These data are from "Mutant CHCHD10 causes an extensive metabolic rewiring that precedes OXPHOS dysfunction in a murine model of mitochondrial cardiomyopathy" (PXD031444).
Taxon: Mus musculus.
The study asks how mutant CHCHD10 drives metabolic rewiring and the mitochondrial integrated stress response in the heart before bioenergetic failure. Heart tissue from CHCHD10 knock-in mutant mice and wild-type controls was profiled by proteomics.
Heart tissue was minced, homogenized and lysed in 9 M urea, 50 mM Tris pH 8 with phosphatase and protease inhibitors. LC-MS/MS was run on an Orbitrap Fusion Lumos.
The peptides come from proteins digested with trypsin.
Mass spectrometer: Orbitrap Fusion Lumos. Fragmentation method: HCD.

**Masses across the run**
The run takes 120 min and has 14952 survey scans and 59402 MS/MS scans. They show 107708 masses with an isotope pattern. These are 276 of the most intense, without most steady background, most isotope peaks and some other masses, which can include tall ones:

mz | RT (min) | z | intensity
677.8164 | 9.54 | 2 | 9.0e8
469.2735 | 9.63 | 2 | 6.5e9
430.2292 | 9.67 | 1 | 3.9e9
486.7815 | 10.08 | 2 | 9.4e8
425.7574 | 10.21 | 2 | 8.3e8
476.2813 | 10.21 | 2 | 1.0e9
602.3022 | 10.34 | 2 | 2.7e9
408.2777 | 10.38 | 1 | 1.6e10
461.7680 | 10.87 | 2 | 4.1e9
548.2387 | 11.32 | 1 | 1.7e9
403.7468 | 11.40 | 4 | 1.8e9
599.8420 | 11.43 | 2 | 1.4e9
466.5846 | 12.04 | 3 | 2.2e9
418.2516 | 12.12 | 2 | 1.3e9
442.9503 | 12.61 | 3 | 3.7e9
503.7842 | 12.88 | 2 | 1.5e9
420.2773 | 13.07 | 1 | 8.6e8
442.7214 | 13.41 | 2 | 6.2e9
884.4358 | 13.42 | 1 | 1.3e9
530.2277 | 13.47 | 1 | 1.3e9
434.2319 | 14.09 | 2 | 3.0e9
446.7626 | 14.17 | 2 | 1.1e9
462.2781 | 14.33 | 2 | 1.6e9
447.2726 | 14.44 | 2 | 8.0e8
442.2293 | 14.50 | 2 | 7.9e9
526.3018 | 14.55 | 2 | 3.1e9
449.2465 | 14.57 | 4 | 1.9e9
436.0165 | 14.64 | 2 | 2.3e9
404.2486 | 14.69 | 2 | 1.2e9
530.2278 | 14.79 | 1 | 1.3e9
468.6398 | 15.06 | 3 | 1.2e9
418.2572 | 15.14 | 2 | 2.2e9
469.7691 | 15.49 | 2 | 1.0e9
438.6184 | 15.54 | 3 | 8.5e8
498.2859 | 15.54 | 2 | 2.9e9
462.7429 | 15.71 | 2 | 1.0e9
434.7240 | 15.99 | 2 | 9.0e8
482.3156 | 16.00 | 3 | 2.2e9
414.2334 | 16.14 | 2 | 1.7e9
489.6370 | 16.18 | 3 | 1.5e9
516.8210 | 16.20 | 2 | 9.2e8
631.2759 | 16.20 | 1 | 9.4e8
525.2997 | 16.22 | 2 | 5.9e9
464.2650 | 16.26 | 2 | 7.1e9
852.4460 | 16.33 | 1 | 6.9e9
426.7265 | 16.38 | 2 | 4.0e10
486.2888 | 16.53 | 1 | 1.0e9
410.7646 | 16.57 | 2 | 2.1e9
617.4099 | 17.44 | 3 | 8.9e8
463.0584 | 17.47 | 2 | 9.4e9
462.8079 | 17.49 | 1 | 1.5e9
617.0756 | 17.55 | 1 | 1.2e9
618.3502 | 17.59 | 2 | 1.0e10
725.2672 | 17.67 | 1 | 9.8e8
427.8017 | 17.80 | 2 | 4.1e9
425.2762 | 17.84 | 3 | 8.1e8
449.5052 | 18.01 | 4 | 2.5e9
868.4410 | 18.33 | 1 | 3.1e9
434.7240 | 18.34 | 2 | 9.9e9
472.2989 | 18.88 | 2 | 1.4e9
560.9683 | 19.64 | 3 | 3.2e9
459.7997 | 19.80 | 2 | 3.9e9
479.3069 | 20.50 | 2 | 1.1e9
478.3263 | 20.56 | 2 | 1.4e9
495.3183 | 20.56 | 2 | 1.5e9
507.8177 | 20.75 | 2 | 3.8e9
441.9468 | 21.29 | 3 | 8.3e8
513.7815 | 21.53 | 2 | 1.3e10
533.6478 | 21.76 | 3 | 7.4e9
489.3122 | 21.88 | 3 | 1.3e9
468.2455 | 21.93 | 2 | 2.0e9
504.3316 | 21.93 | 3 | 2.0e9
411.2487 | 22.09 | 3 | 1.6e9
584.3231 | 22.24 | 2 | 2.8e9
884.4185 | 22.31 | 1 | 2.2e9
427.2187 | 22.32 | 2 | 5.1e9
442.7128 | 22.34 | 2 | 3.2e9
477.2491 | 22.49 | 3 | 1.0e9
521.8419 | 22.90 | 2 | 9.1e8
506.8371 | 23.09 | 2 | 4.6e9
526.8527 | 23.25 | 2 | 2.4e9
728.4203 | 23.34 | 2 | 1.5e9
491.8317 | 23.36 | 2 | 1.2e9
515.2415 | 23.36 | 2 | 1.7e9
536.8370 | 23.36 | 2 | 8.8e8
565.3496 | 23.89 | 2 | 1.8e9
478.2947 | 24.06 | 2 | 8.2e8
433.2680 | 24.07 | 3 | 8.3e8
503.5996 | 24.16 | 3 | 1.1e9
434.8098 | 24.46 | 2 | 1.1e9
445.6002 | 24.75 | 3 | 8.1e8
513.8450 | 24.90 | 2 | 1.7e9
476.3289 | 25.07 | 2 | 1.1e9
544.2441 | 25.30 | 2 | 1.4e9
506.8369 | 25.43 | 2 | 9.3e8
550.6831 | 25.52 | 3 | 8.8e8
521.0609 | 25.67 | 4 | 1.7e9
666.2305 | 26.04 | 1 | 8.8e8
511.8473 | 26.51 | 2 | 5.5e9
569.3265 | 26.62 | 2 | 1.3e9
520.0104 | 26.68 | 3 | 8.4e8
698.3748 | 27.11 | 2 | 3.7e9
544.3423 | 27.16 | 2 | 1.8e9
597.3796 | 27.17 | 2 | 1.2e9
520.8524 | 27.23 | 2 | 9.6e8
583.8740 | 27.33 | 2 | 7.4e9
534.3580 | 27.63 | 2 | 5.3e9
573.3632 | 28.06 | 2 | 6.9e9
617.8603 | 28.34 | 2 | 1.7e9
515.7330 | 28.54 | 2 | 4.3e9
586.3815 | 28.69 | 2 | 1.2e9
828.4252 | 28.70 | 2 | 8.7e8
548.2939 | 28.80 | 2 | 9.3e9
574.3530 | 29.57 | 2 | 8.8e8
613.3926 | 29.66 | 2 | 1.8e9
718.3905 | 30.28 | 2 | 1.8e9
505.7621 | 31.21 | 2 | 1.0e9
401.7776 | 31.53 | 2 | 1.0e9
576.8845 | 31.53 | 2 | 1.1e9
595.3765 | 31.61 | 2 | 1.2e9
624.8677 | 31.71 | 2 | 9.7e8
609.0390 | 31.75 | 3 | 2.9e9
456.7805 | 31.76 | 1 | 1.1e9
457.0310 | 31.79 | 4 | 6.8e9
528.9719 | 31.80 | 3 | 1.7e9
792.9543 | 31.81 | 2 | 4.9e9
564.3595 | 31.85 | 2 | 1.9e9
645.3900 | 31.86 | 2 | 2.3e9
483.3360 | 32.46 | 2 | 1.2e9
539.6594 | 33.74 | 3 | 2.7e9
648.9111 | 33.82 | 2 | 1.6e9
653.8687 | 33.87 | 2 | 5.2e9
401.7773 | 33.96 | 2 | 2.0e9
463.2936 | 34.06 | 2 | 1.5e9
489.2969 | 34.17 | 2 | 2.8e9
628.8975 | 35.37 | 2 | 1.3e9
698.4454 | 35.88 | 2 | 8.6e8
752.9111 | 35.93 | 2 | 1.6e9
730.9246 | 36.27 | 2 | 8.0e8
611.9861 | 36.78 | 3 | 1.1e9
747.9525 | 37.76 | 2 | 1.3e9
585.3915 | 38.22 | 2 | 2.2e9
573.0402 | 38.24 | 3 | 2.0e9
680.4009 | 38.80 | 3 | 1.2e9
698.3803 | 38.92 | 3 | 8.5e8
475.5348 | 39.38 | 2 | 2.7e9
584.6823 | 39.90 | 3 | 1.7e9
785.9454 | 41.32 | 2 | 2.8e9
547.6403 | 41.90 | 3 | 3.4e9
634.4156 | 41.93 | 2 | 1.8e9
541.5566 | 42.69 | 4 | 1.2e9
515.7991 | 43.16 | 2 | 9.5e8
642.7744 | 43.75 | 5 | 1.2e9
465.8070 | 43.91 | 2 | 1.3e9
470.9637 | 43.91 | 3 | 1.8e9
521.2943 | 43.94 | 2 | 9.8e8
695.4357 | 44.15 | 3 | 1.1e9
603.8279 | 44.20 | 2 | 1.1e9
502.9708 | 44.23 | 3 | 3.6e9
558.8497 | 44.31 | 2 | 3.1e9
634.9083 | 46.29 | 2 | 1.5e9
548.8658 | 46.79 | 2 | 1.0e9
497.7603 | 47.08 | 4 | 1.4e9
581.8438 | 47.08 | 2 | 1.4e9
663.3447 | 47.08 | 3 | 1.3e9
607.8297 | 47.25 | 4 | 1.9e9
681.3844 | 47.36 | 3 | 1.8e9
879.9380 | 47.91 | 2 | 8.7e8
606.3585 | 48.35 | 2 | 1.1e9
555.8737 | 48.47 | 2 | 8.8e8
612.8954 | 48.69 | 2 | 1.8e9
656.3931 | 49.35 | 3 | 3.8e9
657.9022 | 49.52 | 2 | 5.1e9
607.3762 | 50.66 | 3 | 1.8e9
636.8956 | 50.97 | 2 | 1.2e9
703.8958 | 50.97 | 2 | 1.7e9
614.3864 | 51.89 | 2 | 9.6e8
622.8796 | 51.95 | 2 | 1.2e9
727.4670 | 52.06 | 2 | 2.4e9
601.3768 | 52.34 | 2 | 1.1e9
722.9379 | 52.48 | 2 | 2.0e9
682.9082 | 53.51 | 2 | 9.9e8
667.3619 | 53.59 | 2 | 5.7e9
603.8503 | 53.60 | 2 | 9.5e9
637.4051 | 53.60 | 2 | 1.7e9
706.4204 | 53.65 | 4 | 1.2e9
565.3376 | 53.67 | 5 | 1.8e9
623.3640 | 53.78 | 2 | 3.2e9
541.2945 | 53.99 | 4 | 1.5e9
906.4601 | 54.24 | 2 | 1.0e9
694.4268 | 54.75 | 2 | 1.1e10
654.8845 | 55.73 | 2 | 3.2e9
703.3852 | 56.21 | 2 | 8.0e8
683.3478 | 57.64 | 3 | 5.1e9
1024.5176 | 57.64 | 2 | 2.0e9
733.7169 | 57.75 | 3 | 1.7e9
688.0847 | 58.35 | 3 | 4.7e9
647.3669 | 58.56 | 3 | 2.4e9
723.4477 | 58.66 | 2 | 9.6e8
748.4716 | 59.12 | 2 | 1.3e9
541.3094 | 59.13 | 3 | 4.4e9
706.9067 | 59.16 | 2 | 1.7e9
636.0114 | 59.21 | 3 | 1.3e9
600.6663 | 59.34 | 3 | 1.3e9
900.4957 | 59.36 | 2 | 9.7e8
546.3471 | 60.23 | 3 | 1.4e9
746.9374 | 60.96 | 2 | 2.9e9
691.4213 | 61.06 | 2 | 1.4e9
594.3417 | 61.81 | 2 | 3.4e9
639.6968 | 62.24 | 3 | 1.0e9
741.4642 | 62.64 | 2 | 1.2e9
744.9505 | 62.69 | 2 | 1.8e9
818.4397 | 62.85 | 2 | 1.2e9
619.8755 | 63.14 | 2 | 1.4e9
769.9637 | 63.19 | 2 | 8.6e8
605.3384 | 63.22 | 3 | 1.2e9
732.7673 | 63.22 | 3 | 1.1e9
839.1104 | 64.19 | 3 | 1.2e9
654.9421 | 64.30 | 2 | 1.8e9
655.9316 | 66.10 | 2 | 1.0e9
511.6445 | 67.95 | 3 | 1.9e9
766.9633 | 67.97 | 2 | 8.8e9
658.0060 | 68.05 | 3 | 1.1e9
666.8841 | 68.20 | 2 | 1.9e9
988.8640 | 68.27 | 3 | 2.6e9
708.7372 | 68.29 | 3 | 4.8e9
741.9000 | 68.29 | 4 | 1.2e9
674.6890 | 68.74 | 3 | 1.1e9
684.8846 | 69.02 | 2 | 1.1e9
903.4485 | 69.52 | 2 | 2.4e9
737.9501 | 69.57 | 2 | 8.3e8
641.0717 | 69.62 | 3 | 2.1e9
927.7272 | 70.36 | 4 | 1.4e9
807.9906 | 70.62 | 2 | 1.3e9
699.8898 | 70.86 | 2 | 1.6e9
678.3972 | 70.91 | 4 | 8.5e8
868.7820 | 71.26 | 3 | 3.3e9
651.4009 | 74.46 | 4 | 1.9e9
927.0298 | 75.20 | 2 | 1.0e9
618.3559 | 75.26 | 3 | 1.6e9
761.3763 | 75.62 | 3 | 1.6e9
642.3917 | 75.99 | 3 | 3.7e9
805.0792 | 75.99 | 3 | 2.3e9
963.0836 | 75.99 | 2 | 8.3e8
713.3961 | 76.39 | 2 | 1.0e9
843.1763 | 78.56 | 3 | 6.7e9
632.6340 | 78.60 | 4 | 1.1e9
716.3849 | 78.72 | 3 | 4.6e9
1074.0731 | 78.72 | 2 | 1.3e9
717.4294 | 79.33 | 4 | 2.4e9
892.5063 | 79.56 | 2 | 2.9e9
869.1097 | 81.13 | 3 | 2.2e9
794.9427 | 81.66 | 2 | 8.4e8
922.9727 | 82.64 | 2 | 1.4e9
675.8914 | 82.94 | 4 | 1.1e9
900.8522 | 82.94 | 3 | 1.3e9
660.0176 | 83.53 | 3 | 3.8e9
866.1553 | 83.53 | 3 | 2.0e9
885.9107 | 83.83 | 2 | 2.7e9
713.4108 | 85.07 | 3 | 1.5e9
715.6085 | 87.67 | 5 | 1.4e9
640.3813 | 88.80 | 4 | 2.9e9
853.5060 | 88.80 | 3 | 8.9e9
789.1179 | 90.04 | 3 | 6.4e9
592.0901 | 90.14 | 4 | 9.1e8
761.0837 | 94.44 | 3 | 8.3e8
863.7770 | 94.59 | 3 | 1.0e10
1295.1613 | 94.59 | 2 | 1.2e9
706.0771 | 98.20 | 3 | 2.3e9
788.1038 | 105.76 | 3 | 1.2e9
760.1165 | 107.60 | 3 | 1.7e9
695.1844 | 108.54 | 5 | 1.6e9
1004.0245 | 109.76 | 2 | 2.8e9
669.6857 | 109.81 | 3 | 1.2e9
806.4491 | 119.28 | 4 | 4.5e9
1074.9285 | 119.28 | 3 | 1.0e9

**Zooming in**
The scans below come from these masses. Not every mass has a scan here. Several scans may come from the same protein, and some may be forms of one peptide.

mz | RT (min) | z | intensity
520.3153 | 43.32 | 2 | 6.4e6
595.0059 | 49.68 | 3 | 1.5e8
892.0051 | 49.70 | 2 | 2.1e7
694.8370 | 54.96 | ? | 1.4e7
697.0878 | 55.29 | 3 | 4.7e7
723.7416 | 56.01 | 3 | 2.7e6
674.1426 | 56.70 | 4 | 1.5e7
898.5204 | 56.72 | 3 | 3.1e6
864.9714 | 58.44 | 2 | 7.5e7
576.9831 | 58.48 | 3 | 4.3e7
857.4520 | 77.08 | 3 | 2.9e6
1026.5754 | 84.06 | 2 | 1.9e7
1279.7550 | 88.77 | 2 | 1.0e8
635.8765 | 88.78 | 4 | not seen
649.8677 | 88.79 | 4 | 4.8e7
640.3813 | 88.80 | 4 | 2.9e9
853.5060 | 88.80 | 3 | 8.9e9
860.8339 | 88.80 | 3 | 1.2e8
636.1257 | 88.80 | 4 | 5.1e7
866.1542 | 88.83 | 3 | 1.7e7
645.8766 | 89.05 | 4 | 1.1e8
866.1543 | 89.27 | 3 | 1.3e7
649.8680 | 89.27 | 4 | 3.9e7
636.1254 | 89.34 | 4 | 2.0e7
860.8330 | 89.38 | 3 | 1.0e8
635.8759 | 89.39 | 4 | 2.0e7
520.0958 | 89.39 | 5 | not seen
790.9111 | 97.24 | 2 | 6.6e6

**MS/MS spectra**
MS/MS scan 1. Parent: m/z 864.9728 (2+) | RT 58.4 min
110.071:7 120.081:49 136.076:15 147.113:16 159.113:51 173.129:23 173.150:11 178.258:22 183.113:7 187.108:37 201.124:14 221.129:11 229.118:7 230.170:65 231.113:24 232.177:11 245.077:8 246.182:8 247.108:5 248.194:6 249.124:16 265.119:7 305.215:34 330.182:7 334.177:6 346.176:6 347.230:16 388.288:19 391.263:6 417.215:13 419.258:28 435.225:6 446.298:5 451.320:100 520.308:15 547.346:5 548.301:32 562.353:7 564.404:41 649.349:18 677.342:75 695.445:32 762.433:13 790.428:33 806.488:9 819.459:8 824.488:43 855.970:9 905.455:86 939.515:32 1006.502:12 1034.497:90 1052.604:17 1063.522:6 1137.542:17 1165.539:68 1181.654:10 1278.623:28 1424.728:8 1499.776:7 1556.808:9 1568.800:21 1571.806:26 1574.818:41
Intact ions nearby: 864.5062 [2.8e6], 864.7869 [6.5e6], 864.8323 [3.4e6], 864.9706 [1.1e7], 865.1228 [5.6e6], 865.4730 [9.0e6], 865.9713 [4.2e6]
Leading candidate: (+304.21)-NEEIDEMIK(+304.21)
Chance of being right: 99%
Fragment assignments: int. ID-CO (201.124) | int. ID (229.118) | int. DE (245.077) | whole tag (305.215) | a1 (391.263) | b1 (419.258) | y1 (451.320) | a2 (520.308) | b2 (548.301) | y2 (564.404) | a3 (649.349) | b3 (677.342) | y3 (695.445) | a4 (762.433) | b4 (790.428) | y4 (824.488) | p-H2O++ (855.970) | b5 (905.455) | y5 (939.515) | a6 (1006.502) | b6 (1034.497) | y6 (1052.604) | a7 (1137.542) | b7 (1165.539) | b8 (1278.623)

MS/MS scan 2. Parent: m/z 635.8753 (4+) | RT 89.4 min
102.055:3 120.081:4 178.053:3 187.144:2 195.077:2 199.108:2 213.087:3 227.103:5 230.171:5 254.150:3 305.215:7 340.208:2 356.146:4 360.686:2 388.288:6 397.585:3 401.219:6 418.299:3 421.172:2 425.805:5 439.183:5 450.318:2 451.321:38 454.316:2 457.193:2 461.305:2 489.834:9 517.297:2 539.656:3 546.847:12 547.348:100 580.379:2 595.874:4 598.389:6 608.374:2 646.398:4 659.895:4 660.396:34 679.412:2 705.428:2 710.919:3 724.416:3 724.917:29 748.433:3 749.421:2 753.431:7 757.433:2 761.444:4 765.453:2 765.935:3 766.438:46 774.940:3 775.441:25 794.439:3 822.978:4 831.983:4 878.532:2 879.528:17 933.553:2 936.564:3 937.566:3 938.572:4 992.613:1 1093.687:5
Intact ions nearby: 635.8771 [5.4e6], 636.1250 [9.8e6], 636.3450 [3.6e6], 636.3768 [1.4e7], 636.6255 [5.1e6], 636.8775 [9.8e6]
Leading candidate: unknown

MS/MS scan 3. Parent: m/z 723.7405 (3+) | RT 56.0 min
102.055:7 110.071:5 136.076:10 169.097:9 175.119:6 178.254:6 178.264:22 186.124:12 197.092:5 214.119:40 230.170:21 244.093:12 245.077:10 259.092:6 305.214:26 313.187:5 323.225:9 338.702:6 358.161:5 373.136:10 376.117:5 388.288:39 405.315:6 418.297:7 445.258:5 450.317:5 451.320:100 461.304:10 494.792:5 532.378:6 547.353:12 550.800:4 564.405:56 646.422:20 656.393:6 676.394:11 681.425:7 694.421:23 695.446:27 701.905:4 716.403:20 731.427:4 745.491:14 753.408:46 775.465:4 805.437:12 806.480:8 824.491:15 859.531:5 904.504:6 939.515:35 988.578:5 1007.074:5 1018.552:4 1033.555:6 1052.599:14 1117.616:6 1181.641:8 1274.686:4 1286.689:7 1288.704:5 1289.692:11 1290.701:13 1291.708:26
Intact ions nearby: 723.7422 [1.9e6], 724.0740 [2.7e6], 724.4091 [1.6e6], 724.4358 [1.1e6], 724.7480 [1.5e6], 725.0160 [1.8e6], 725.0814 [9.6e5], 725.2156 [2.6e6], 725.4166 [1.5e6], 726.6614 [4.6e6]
Against scan 1, the neutral mass is about 440.27 Da heavier. Recurring here: that scan's y1, y2, y3, y4, y5 and y6. Shifted by that mass: that scan's b1 to 859.531 (b5 here), b2 to 988.578 (b6 here), b3 to 1117.616 (b7 here).
Leading candidate: VNVK(+304.21)NEEIDEMIK(+304.21)
Chance of being right: 99%
Fragment assignments: imm E (102.055) | a2 (186.124) | b2-NH3 (197.092) | b2 (214.119) | int. NE (244.093) | int. DE (245.077) | int. EE (259.092) | whole tag (305.214) | b3 (313.187) | int. EID (358.161) | int. NEE (373.136) | int. DEM (376.117) | y1 (451.320) | b6++ (494.792) | int. VK(+304.21) (532.378) | int. K(+304.21)N (547.353) | b7-NH3++ (550.800) | y2 (564.405) | int. NVK(+304.21) (646.422) | int. K(+304.21)NE (676.394) | y3 (695.446) | b4 (745.491) | int. VK(+304.21)NE (775.465) | int. K(+304.21)NEE (805.437) | y4-H2O (806.480) | y4 (824.491) | b5 (859.531) | y5 (939.515) | b6 (988.578) | y6 (1052.599) | b7 (1117.616) | y7 (1181.641)

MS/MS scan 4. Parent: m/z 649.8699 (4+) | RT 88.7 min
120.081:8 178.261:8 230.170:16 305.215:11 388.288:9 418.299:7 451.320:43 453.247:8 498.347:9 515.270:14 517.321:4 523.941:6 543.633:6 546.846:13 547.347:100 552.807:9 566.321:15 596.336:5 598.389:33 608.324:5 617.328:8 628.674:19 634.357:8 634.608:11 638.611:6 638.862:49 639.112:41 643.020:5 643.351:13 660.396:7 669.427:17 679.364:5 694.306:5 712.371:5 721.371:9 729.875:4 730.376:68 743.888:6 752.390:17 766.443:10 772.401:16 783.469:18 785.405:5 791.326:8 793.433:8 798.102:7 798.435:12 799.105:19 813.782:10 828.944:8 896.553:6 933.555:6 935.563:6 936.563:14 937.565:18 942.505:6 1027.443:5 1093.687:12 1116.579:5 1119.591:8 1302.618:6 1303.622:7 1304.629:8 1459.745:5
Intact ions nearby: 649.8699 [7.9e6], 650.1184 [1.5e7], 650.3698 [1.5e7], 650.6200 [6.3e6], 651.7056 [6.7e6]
Leading candidate: (+304.21)-LK(+304.21)GADPEETILNAFK(+304.21) and a potassium ion in place of a proton (+37.956 Da), position not fixed by the fragments
Chance of being right: 90%
Fragment assignments: imm F (120.081) | whole tag (305.215) | b1 (418.299) | y1 (451.320) | y7-H2O++ (546.846) | b5++ (547.347) | y2 (598.389) | b7++ (660.396) | y3 (669.427) | b8++ (743.888) | y10++ (752.390) | y4-NH3 (766.443) | y4 (783.469) | b9-H2O++ (785.405) | y5 (896.553) | b5 (1093.687)

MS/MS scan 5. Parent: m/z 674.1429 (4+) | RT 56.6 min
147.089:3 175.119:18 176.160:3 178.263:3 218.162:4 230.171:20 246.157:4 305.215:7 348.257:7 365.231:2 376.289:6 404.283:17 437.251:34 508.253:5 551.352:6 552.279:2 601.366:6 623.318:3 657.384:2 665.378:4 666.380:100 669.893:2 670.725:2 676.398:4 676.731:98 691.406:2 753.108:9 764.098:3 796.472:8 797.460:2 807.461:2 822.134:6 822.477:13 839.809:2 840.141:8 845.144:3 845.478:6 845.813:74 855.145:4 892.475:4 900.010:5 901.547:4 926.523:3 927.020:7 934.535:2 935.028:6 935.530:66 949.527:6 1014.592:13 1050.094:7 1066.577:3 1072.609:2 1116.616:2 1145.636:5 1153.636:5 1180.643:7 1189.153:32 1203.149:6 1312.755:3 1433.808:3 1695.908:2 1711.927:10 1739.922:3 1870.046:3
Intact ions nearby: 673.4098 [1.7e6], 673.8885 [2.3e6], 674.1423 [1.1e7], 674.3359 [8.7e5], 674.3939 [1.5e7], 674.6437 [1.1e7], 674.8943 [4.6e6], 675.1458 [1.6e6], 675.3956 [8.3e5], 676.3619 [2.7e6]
Leading candidate: (+304.21)-VFDPEGK(+304.21)GSLK(+304.21)ADYVR
Chance of being right: 99%
Fragment assignments: y1 (175.119) | whole tag (305.215) | a1 (376.289) | b1 (404.283) | y3 (437.251) | b2 (551.352) | y4 (552.279) | y11+++ (601.366) | y5 (623.318) | b3 (666.380) | p-NH3++++ (669.893) | int. EGK(+304.21)G (676.398) | y13+++ (676.731) | b7++ (691.406) | b13+++ (753.108) | y15+++ (764.098) | b14+++ (807.461) | b5 (892.475) | y11++ (901.547) | y13++ (1014.592) | y15++ (1145.636) | y9 (1312.755)

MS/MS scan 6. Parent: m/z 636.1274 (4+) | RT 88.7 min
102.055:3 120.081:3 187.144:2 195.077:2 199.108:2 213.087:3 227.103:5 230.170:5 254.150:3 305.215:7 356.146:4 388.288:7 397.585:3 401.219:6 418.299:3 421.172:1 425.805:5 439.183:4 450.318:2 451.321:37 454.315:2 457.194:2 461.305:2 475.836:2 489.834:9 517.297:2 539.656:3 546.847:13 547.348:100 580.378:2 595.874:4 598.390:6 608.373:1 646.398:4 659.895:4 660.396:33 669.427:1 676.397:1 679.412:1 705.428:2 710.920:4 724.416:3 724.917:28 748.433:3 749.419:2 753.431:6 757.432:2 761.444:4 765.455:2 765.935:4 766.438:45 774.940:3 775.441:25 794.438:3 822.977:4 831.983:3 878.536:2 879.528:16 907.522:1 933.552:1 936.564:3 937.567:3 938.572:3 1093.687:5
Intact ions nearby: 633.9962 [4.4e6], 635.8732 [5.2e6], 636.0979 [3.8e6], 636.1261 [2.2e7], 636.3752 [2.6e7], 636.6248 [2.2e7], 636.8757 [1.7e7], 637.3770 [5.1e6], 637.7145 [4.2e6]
Relative to scan 4, the neutral mass is about 54.97 Da lighter. Shared peaks include that scan's b1, b5, b5++, b7++, y1, y2 and y3.
Leading candidate: (+304.21)-LK(+304.21)GADPEETILN(-17.03)AFK(+304.21)
Chance of being right: 75%
Not ruled out: anything else, probability 25%
Fragment assignments: imm E (102.055) | imm F (120.081) | int. PE-CO (199.108) | int. DP (213.087) | int. PE (227.103) | whole tag (305.215) | int. PEE (356.146) | b1 (418.299) | b2++ (425.805) | y1 (451.321) | b3++ (454.315) | int. PEET (457.194) | b4++ (489.834) | b5++ (547.348) | y2-H2O (580.378) | b6++ (595.874) | y2 (598.390) | b7++ (660.396) | y3 (669.427) | int. K(+304.21)GAD (676.397) | b8++ (724.917) | y4-H2O (748.433) | y4-NH3 (749.419) | y4 (766.438) | b9++ (775.441) | b10-H2O++ (822.977) | b10++ (831.983) | y5 (879.528) | b5 (1093.687)

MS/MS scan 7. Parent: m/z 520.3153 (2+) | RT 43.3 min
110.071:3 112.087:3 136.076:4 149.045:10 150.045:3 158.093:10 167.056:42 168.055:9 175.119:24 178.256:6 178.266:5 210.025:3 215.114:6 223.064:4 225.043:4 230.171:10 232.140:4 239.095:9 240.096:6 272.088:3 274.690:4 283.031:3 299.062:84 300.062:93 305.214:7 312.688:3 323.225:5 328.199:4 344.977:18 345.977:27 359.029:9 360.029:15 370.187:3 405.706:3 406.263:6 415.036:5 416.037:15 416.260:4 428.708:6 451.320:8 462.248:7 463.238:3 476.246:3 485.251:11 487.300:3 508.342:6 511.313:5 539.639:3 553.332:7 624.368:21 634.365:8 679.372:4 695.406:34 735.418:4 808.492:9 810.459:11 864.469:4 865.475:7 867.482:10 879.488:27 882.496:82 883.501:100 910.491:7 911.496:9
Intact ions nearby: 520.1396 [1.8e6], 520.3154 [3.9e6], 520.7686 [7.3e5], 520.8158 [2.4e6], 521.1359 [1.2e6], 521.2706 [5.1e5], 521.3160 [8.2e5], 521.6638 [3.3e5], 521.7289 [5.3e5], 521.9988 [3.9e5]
Leading candidate: (+304.21)-TFAALGR
Chance of being right: 85%
Not ruled out: anything else, probability 15%
Fragment assignments: imm R-NH3 (112.087) | y1-NH3 (158.093) | y1 (175.119) | y2-NH3 (215.114) | y2 (232.140) | whole tag (305.214) | y3-NH3 (328.199) | b1 (406.263) | y4 (416.260) | y5 (487.300) | p-H2O++ (511.313) | b2 (553.332) | b3 (624.368) | y6 (634.365) | b4 (695.406) | b5 (808.492)

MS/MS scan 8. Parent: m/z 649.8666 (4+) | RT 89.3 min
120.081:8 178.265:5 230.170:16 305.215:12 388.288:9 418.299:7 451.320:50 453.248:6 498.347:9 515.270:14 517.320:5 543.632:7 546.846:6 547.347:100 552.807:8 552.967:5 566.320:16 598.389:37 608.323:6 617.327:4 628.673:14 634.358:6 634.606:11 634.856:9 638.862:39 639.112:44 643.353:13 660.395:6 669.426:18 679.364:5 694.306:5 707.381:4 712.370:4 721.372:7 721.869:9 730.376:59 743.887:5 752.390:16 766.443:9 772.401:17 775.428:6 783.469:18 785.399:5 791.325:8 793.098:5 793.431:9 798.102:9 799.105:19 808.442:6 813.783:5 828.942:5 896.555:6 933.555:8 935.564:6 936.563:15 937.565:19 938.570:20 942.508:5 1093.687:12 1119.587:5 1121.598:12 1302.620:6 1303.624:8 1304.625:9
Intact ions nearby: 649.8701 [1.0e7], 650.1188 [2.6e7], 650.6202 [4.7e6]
Same precursor as scan 4. A modification may sit on another residue here, which would move the fragments between the two sites. The peaks in common include scan 4's b7++, b8++, y1, y2, y3, y4, y5 and y10++.
Leading candidate: (+304.21)-LK(+304.21)GADPEETILNAFK(+304.21) with a calcium ion in place of two protons (+37.947 Da); the site is not settled
Chance of being right: 90%
Fragment assignments: imm F (120.081) | whole tag (305.215) | b1 (418.299) | y1 (451.320) | y7-H2O++ (546.846) | b5++ (547.347) | y2 (598.389) | b7++ (660.395) | y3 (669.426) | b8++ (743.887) | y10++ (752.390) | y4-NH3 (766.443) | y4 (783.469) | y5 (896.555) | b5 (1093.687)

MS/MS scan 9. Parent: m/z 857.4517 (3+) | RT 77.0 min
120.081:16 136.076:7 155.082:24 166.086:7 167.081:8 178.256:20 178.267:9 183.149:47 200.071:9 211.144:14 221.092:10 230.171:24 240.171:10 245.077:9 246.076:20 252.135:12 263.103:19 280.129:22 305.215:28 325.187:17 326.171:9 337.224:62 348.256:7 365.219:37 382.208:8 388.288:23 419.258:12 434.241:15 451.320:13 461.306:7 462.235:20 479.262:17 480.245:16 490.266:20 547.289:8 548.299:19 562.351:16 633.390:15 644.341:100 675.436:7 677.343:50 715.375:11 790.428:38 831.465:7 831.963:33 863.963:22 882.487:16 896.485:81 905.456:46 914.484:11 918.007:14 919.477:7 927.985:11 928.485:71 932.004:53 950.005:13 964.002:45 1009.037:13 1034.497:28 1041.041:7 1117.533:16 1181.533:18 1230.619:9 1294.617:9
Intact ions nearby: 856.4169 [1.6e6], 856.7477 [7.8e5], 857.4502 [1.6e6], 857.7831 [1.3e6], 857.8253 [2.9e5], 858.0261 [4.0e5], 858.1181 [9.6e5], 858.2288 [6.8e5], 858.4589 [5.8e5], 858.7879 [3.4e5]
Compared with scan 1, the neutral mass is about 841.40 Da heavier. Shared peaks include scan 1's b1, b2, b3, b4, b5 and b6.
Leading candidate: (+304.21)-NEEIDEM(+15.99)IK(+304.21)EAPGPINF
Chance of being right: 99%
Fragment assignments: imm F (120.081) | int. PG (155.082) | y1 (166.086) | int. PI-CO (183.149) | int. PI (211.144) | int. DE (245.077) | int. PGP (252.135) | y2-NH3 (263.103) | y2 (280.129) | whole tag (305.215) | int. PIN (325.187) | int. PGPI (365.219) | int. GPIN (382.208) | b1 (419.258) | int. PGPIN (479.262) | y4 (490.266) | y5 (547.289) | b2 (548.299) | int. K(+304.21)E (562.351) | int. K(+304.21)EA (633.390) | y6 (644.341) | int. IK(+304.21)E (675.436) | b3 (677.343) | y7 (715.375) | b4 (790.428) | b9++ (863.963) | b5 (905.456) | b10-H2O++ (919.477) | b10++ (928.485) | b11++ (964.002) | b6 (1034.497) | b13++ (1041.041) | b7-CH4SO (1117.533) | b7 (1181.533) | b8-CH4SO (1230.619) | b8 (1294.617)

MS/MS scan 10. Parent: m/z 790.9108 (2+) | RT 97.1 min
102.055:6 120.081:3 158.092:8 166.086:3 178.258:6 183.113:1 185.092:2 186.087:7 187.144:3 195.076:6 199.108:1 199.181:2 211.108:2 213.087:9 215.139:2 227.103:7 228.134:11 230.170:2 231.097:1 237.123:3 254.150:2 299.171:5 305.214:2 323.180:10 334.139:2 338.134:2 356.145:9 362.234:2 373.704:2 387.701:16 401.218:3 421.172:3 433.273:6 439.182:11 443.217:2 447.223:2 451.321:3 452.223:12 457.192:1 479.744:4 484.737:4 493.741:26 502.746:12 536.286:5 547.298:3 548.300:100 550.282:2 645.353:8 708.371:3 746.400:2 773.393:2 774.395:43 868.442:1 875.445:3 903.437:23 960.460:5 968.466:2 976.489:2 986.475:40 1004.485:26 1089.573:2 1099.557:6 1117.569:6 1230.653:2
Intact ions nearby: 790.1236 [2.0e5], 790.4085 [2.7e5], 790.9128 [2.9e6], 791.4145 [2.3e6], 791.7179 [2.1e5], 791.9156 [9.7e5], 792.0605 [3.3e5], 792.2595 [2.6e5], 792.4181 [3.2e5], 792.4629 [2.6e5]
Leading candidate: (+304.21)-GADPEETILNAF
Chance of being right: 99%
Fragment assignments: imm E (102.055) | imm F (120.081) | int. NA-CO (158.092) | y1 (166.086) | int. DP-CO (185.092) | int. NA (186.087) | int. TI-CO (187.144) | int. PE-CO (199.108) | int. DP (213.087) | int. TI (215.139) | int. PE (227.103) | int. LN (228.134) | int. ET (231.097) | y2 (237.123) | int. LNA (299.171) | whole tag (305.214) | y3-NH3 (334.139) | int. PEE-H2O (338.134) | int. PEE (356.145) | b1 (362.234) | b2 (433.273) | y4-NH3 (447.223) | int. PEET (457.192) | b3 (548.300) | b4 (645.353) | a5 (746.400) | b5 (774.395) | a6 (875.445) | b6 (903.437) | a7 (976.489) | b7-H2O (986.475) | b7 (1004.485) | a8 (1089.573) | b8-H2O (1099.557) | b8 (1117.569) | b9 (1230.653)

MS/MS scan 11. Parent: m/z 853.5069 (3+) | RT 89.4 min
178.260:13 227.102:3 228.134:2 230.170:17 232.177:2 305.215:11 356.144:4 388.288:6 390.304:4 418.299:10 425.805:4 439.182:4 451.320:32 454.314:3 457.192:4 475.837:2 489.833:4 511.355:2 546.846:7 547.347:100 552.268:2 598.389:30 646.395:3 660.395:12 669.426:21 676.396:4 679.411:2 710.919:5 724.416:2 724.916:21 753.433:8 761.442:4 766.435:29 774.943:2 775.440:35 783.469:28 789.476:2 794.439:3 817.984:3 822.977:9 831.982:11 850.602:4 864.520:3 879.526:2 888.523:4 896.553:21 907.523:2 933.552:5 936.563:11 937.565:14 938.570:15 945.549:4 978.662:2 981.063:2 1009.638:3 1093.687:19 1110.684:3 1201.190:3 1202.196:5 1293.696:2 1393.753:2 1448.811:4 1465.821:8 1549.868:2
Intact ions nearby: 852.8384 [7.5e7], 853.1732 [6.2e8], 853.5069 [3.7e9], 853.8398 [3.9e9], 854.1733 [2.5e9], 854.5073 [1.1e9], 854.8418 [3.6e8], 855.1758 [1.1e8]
Compared with scan 8, this peptide measures about 37.94 Da lighter. Shared peaks include that scan's b5, b5++, b7++, y1, y2, y3, y4 and y5. Moved by the same mass, divided by the ion's charge: that scan's b8++ to 724.916.
Leading candidate: (+304.21)-LK(+304.21)GADPEETILNAFK(+304.21)
Chance of being right: 99%
Fragment assignments: int. PE (227.102) | int. LN (228.134) | whole tag (305.215) | int. PEE (356.144) | a1 (390.304) | b1 (418.299) | b2++ (425.805) | y1 (451.320) | b3++ (454.314) | int. PEET (457.192) | b4++ (489.833) | y7-H2O++ (546.846) | b5++ (547.347) | y2 (598.389) | b7++ (660.395) | y3 (669.426) | int. K(+304.21)GAD (676.396) | y10-H2O++ (724.416) | b8++ (724.916) | y4-NH3 (766.435) | b9++ (775.440) | y4 (783.469) | b10-H2O++ (822.977) | b10++ (831.982) | b2 (850.602) | y5-NH3 (879.526) | b11++ (888.523) | y5 (896.553) | b12++ (945.549) | b4 (978.662) | b13++ (981.063) | y6 (1009.638) | b5 (1093.687) | y7 (1110.684) | y10 (1465.821) | b9 (1549.868)

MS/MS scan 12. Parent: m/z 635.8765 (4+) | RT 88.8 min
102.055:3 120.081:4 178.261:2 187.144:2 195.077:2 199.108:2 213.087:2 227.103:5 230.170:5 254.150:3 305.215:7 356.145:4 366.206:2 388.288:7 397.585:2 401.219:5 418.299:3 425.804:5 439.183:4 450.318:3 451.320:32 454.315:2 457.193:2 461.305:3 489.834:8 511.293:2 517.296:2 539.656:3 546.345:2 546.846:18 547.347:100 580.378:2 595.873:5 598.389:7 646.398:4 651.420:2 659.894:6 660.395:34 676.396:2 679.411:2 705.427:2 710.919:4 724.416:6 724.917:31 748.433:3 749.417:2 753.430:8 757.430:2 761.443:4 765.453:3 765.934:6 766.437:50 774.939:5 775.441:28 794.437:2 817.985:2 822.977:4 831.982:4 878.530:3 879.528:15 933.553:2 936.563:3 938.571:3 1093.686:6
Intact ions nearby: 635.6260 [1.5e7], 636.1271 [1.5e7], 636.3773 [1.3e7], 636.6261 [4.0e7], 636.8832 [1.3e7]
Leading candidate: not identified

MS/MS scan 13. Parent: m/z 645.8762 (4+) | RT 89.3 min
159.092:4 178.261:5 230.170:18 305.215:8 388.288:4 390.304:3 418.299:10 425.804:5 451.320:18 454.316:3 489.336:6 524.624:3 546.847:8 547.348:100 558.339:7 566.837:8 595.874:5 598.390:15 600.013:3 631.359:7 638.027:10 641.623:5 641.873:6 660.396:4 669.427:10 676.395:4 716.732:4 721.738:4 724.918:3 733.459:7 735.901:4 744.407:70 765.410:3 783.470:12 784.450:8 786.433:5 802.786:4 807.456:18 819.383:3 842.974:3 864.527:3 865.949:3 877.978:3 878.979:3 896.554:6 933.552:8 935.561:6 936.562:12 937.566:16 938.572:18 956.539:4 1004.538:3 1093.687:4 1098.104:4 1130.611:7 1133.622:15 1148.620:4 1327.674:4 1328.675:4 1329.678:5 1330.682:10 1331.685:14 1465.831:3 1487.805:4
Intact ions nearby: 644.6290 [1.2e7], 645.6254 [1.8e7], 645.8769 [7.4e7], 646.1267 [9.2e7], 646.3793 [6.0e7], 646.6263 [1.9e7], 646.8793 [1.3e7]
Leading candidate: no reliable match

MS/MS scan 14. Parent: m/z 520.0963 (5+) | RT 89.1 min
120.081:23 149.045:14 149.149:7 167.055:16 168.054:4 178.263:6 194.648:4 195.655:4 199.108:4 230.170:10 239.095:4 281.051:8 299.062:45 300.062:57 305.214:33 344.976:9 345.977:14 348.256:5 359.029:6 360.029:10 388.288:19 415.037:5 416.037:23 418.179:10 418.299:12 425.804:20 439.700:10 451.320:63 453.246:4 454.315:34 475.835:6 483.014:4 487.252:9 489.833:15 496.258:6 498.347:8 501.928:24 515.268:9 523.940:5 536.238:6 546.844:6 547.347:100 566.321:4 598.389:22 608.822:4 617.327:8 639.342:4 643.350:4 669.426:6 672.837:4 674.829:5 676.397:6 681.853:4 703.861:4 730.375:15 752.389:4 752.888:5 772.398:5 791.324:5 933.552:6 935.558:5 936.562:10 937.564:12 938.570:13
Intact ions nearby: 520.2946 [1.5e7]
Same neutral mass as scan 8, in a different charge state and at about the same time. Shared peaks include scan 8's b1, b5++, y1, y2, y3 and y10++.
Leading candidate: (+304.21)-LK(+304.21)GADPEETILNAFK(+304.21) + a calcium ion in place of two protons (+37.947 Da) (site open)
Chance of being right: 90%
Fragment assignments: imm F (120.081) | whole tag (305.214) | b1 (418.299) | b2++ (425.804) | y1 (451.320) | b3++ (454.315) | b4++ (489.833) | y7-H2O++ (546.844) | b5++ (547.347) | y2 (598.389) | y8++ (639.342) | y3 (669.426) | int. K(+304.21)GAD (676.397) | y9++ (703.861) | y10++ (752.389) | y10++ 13C (752.888)

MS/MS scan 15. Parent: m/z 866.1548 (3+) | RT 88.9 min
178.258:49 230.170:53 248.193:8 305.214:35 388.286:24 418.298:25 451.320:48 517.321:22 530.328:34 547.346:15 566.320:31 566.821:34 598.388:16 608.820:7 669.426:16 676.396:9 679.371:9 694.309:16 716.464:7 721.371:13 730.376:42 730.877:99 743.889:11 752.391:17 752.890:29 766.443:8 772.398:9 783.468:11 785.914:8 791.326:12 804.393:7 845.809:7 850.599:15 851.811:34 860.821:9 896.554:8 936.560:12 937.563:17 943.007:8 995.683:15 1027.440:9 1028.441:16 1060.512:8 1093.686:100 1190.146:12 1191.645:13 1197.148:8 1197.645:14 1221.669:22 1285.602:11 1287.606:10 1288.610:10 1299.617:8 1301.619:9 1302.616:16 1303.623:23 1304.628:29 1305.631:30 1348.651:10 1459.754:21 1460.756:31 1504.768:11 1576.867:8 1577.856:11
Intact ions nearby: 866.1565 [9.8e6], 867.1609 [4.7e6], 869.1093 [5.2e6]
The same neutral mass as scan 14, at another charge and at about the same time. A modification may sit on another residue here, which would move the fragments between the two sites. Recurring here: scan 14's b1, b5++, y1, y2, y3 and y10++.
Leading candidate: (+304.21)-LK(+304.21)GADPEETILNAFK(+304.21), carrying a calcium ion in place of two protons (+37.947 Da) at an undetermined site
Chance of being right: 90%
Fragment assignments: whole tag (305.214) | b1 (418.298) | y1 (451.320) | b5++ (547.346) | y2 (598.388) | y3 (669.426) | int. K(+304.21)GAD (676.396) | b7++ (679.371) | b8++ (743.889) | y10++ (752.391) | y10++ 13C (752.890) | y4-NH3 (766.443) | y4 (783.468) | b2 (850.599) | y5 (896.554) | b5 (1093.686)

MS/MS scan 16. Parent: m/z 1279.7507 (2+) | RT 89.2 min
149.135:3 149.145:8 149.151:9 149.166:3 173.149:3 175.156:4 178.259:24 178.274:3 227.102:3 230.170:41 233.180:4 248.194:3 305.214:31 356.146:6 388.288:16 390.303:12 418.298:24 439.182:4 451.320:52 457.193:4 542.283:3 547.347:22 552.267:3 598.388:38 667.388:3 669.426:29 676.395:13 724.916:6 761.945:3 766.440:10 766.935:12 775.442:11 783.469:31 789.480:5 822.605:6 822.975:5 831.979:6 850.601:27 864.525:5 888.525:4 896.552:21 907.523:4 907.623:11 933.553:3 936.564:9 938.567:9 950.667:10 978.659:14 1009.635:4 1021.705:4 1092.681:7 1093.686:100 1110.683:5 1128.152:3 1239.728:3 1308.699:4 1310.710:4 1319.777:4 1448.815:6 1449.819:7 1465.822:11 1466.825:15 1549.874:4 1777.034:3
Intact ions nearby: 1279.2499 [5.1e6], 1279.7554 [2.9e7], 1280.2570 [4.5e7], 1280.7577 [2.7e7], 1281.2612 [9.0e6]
The same neutral mass as scan 11, at another charge and at about the same time. Recurring here: scan 11's y1, y2, y3, y4, y5, y6, y7 and y10.
Leading candidate: (+304.21)-LK(+304.21)GADPEETILNAFK(+304.21)
Chance of being right: 99%
Fragment assignments: int. PE (227.102) | whole tag (305.214) | int. PEE (356.146) | a1 (390.303) | b1 (418.298) | y1 (451.320) | int. PEET (457.193) | y2 (598.388) | y3 (669.426) | int. K(+304.21)GAD (676.395) | b8++ (724.916) | y4-NH3 (766.440) | b9++ (775.442) | y4 (783.469) | a2 (822.605) | b10-H2O++ (822.975) | b10++ (831.979) | b2 (850.601) | b11++ (888.525) | y5 (896.552) | b3 (907.623) | a4 (950.667) | b4 (978.659) | y6 (1009.635) | y7-H2O (1092.681) | b5 (1093.686) | y7 (1110.683) | y8 (1239.728) | b7 (1319.777) | b8 (1448.815) | b8 13C (1449.819) | y10 (1465.822) | y10 13C (1466.825) | b9 (1549.874)

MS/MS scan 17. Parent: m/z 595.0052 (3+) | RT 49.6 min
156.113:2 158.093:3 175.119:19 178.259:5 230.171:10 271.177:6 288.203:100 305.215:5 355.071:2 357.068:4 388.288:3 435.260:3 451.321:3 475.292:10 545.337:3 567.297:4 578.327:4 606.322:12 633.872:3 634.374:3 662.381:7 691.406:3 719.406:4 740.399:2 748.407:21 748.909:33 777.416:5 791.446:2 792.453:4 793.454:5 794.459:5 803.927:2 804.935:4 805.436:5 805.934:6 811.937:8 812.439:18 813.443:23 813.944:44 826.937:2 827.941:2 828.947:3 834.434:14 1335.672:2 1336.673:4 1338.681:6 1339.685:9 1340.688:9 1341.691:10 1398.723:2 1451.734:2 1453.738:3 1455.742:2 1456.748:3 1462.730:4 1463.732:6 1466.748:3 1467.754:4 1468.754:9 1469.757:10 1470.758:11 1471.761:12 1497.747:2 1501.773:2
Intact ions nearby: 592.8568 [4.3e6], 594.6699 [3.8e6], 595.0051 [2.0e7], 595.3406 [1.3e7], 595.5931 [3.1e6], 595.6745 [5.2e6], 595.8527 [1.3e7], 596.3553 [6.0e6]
Leading candidate: (+304.21)-D(-18.01)GFIDK(+304.21)NDLR
Chance of being right: 85%
Not ruled out: anything else, probability 15%
Fragment assignments: y1-NH3 (158.093) | y1 (175.119) | y2-NH3 (271.177) | y2 (288.203) | whole tag (305.215) | y5++ (475.292) | a3 (578.327) | b3 (606.322) | b6++ (633.872) | b6++ 13C (634.374) | int. DK(+304.21)N (662.381) | b4 (719.406) | b8++ (748.407) | b8++ 13C (748.909) | b5 (834.434)

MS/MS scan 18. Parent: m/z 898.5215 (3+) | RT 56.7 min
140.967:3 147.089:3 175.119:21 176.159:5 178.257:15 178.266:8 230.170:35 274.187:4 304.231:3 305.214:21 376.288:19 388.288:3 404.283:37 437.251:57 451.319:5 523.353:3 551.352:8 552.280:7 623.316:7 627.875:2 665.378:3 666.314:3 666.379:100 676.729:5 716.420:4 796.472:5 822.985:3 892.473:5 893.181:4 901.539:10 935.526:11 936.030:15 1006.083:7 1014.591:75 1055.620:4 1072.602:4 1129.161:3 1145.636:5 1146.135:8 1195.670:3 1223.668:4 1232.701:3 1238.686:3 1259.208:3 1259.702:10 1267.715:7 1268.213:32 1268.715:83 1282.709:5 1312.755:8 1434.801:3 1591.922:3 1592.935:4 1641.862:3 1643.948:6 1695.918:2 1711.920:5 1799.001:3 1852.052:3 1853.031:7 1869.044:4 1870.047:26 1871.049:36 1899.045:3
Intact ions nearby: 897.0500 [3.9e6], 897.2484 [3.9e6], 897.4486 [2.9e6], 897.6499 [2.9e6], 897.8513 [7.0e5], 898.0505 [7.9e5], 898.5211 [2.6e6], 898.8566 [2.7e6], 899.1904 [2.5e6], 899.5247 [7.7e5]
The same neutral mass as scan 5, at another charge and at about the same time. The peaks in common include scan 5's y3, y4, y5, y9, y11++, y13++, y13+++ and y15++.
Leading candidate: (+304.21)-VFDPEGK(+304.21)GSLK(+304.21)ADYVR
Chance of being right: 99%
Fragment assignments: y1 (175.119) | y2 (274.187) | whole tag (305.214) | a1 (376.288) | b1 (404.283) | y3 (437.251) | a2 (523.353) | b2 (551.352) | y4 (552.280) | y5 (623.316) | b3 (666.379) | y13+++ (676.729) | b5 (892.473) | y11++ (901.539) | y13-NH3++ (1006.083) | y13++ (1014.591) | y6 (1055.620) | b13++ (1129.161) | y15++ (1145.636) | y15++ 13C (1146.135) | y9 (1312.755)

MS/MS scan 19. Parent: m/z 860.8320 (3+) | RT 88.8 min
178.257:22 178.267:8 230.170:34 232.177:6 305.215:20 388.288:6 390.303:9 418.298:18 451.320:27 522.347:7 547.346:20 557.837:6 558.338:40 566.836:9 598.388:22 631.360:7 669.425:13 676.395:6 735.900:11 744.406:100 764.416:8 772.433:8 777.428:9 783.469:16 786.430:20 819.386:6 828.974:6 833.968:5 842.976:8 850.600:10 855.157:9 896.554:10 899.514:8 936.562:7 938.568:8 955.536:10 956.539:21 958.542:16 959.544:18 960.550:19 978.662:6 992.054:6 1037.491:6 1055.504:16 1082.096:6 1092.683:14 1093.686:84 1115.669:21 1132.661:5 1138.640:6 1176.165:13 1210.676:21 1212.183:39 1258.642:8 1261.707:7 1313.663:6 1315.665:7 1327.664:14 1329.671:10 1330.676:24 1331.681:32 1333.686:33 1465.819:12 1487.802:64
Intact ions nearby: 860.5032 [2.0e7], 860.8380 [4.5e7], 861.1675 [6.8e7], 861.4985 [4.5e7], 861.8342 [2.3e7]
Leading candidate: no reliable match

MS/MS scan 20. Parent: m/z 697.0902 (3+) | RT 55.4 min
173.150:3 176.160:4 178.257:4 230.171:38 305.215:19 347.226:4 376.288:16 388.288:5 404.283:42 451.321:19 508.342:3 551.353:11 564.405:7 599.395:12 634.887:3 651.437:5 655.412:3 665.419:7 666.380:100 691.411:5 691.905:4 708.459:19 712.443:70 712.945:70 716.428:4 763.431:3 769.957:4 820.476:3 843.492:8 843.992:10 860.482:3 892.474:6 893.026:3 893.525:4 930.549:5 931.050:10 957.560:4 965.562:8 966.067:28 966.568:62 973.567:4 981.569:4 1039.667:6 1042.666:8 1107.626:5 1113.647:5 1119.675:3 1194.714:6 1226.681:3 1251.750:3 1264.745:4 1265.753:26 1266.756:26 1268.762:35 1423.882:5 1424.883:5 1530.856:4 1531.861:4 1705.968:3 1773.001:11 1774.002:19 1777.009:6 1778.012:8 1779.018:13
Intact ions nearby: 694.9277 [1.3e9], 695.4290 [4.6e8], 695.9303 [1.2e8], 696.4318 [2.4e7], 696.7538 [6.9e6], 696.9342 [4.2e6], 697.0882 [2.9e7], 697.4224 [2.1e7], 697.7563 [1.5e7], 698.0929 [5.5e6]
Relative to scan 5, the neutral mass is about 604.29 Da lighter. The peaks in common include that scan's b1, b2, b3 and b5. Moved by the same mass, divided by the ion's charge: that scan's y9 to 708.459 (y4 here), y11++ to 599.395 (y6++ here), y13++ to 712.443 (y8++ here), y15++ to 843.492 (y10++ here).
Leading candidate: (+304.21)-VFDPEGK(+304.21)GSLK(+304.21)
Chance of being right: 99%
Fragment assignments: whole tag (305.215) | a1 (376.288) | b1 (404.283) | y1 (451.321) | b2 (551.353) | y2 (564.405) | y6++ (599.395) | y3 (651.437) | b3 (666.380) | y4 (708.459) | y8++ (712.443) | y8++ 13C (712.945) | int. PEGK(+304.21) (716.428) | b4 (763.431) | y9++ (769.957) | y10++ (843.492) | y10++ 13C (843.992) | int. PEGK(+304.21)GS (860.482) | b5 (892.474) | y8 (1423.882) | y8 13C (1424.883)

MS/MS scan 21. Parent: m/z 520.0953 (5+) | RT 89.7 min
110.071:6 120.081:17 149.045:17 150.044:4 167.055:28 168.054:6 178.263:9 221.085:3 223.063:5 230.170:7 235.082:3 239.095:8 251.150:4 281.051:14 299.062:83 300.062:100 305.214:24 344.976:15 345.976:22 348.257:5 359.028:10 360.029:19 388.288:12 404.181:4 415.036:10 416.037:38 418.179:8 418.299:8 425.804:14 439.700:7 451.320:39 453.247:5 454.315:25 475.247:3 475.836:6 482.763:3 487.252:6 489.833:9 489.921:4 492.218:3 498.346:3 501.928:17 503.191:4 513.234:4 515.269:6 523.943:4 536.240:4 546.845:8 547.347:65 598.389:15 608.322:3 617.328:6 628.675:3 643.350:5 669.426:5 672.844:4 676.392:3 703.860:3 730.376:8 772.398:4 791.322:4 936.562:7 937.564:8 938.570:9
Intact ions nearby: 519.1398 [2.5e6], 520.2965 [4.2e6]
The same neutral mass as scan 15, in a different charge state. A modification may sit on another residue here, which would move the fragments between the two sites. Shared peaks include that scan's b1, b5++, y1, y2 and y3.
Leading candidate: (+304.21)-LK(+304.21)GADPEETILNAFK(+304.21) with a calcium ion in place of two protons (+37.947 Da); the site is not settled
Chance of being right: 90%
Fragment assignments: imm F (120.081) | whole tag (305.214) | b1 (418.299) | b2++ (425.804) | y1 (451.320) | b3++ (454.315) | b4++ (489.833) | y7-H2O++ (546.845) | b5++ (547.347) | y2 (598.389) | y3 (669.426) | int. K(+304.21)GAD (676.392) | y9++ (703.860)

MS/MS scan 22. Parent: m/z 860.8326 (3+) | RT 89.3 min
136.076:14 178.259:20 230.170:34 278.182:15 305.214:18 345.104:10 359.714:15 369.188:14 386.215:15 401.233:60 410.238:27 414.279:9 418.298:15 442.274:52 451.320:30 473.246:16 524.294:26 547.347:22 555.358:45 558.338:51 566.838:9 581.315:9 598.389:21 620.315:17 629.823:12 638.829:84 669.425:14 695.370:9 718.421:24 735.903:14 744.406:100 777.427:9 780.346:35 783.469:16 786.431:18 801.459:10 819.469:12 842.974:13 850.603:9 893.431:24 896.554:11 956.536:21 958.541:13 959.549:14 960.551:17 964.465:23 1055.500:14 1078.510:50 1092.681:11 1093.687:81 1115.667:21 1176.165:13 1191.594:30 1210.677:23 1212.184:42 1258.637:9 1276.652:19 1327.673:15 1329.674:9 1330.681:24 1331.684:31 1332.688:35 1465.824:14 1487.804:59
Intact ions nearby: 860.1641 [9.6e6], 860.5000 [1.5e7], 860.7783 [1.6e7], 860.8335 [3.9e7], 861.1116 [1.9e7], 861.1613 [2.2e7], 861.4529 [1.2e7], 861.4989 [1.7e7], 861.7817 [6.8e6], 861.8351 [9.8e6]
Compared with scan 11, the neutral mass is about 21.98 Da heavier. The peaks in common include scan 11's b2, b5, b5++, y1, y2, y3, y4 and y5. Moved by the same mass, divided by the ion's charge: scan 11's b8++ to 735.903, b9++ to 786.431, b10++ to 842.974, b12++ to 956.536, y10 to 1487.804.
Leading candidate: (+304.21)-LK(+304.21)GADPEETILNAFK(+304.21) plus a sodium ion in place of a proton (+21.982 Da), site not determined
Chance of being right: 90%
Fragment assignments: whole tag (305.214) | b1 (418.298) | y1 (451.320) | b5++ (547.347) | y2 (598.389) | y3 (669.425) | b8++ (735.903) | y10++ (744.406) | b9-H2O++ (777.427) | y4 (783.469) | b9++ (786.431) | b10++ (842.974) | b2 (850.603) | y5 (896.554) | b12++ (956.536) | y7-H2O (1092.681) | b5 (1093.687) | y10 (1487.804)

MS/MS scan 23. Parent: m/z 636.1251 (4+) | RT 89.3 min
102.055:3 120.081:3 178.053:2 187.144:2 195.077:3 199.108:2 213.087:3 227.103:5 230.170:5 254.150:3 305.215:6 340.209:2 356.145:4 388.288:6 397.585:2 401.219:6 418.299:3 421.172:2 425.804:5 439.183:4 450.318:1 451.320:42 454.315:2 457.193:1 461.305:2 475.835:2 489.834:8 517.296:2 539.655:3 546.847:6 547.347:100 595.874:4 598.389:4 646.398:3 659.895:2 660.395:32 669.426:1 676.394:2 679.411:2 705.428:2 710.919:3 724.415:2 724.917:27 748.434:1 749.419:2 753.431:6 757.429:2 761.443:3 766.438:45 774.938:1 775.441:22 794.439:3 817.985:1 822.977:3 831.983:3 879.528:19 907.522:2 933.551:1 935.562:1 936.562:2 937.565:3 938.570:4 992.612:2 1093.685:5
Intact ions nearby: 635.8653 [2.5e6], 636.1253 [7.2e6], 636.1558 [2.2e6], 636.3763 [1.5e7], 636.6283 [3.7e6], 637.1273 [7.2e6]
Compared with scan 16, the neutral mass is about 17.02 Da lighter. Shared peaks include scan 16's b1, b5, b8++, b9++, b10++, y1, y2 and y3. Shifted by that mass: that scan's y4 to 766.438, y5 to 879.528, y6 to 992.612.
Leading candidate: (+304.21)-LK(+304.21)GADPEETILN(-17.03)AFK(+304.21)
Chance of being right: 75%
Not ruled out: anything else, probability 25%
Fragment assignments: imm E (102.055) | imm F (120.081) | int. PE-CO (199.108) | int. DP (213.087) | int. PE (227.103) | whole tag (305.215) | int. PEE (356.145) | b1 (418.299) | b2++ (425.804) | y1 (451.320) | b3++ (454.315) | int. PEET (457.193) | b4++ (489.834) | b5++ (547.347) | b6++ (595.874) | y2 (598.389) | b7++ (660.395) | y3 (669.426) | int. K(+304.21)GAD (676.394) | b8++ (724.917) | y4-H2O (748.434) | y4-NH3 (749.419) | y4 (766.438) | b9++ (775.441) | b10-H2O++ (822.977) | b10++ (831.983) | y5 (879.528) | y6 (992.612) | b5 (1093.685)

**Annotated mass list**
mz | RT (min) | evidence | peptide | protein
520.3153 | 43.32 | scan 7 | (+304.21)-TFAALGR | Myl2 (or a close relative)
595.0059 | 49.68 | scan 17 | (+304.21)-D(-18.01)GFIDK(+304.21)NDLR | Myl2
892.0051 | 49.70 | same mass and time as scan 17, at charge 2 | (+304.21)-D(-18.01)GFIDK(+304.21)NDLR | Myl2
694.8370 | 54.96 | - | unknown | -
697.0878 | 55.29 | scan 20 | (+304.21)-VFDPEGK(+304.21)GSLK(+304.21) | Myl2
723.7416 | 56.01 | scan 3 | VNVK(+304.21)NEEIDEMIK(+304.21) | Myl2
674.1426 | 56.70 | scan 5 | (+304.21)-VFDPEGK(+304.21)GSLK(+304.21)ADYVR | Myl2
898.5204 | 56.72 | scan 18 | (+304.21)-VFDPEGK(+304.21)GSLK(+304.21)ADYVR | Myl2
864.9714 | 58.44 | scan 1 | (+304.21)-NEEIDEMIK(+304.21) | Myl2
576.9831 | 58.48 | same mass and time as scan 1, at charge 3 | (+304.21)-NEEIDEMIK(+304.21) | Myl2
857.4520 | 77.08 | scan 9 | (+304.21)-NEEIDEM(+15.99)IK(+304.21)EAPGPINF | Myl2
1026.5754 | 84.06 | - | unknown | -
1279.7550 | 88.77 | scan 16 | (+304.21)-LK(+304.21)GADPEETILNAFK(+304.21) | Myl2
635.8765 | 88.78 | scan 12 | unknown | -
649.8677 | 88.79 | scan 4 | (+304.21)-LK(+304.21)GADPEETILNAFK(+304.21) with a potassium ion in place of a proton (+37.956 Da) (unlocalised) | Myl2
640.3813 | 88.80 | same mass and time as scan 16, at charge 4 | (+304.21)-LK(+304.21)GADPEETILNAFK(+304.21) | Myl2
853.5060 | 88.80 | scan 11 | (+304.21)-LK(+304.21)GADPEETILNAFK(+304.21) | Myl2
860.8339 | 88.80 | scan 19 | unknown | -
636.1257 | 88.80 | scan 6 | (+304.21)-LK(+304.21)GADPEETILN(-17.03)AFK(+304.21) (uncertain) | Myl2, if the peptide is right
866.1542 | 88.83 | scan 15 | (+304.21)-LK(+304.21)GADPEETILNAFK(+304.21) + a calcium ion in place of two protons (+37.947 Da) (site open) | Myl2
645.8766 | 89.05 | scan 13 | unknown | -
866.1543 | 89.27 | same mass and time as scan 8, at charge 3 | (+304.21)-LK(+304.21)GADPEETILNAFK(+304.21) with a calcium ion in place of two protons (+37.947 Da) (unlocalised) | Myl2
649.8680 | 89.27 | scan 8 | (+304.21)-LK(+304.21)GADPEETILNAFK(+304.21) with a calcium ion in place of two protons (+37.947 Da); the site is not settled | Myl2
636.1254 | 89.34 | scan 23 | (+304.21)-LK(+304.21)GADPEETILN(-17.03)AFK(+304.21) (uncertain) | Myl2, if the peptide is right
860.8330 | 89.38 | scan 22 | (+304.21)-LK(+304.21)GADPEETILNAFK(+304.21), carrying a sodium ion in place of a proton (+21.982 Da) at an undetermined site | Myl2
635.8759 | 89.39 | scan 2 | unknown | -
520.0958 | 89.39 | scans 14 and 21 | (+304.21)-LK(+304.21)GADPEETILNAFK(+304.21) + a calcium ion in place of two protons (+37.947 Da) (site open) | Myl2
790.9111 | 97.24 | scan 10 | (+304.21)-GADPEETILNAF | Myl2

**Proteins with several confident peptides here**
- Scans 1, 3, 4, 5, 7, 8, 9, 10, 11, 14, 15, 16, 17, 18, 20, 21 and 22: 9 peptides of Myosin regulatory light chain 2, ventricular/cardiac muscle isoform (Myl2, P51667). These scans cover residues 41-50, 52-79 and 90-120 of its 166 residues. 1 of the peptides could also come from a close relative. Scans 6 and 23 may belong here too.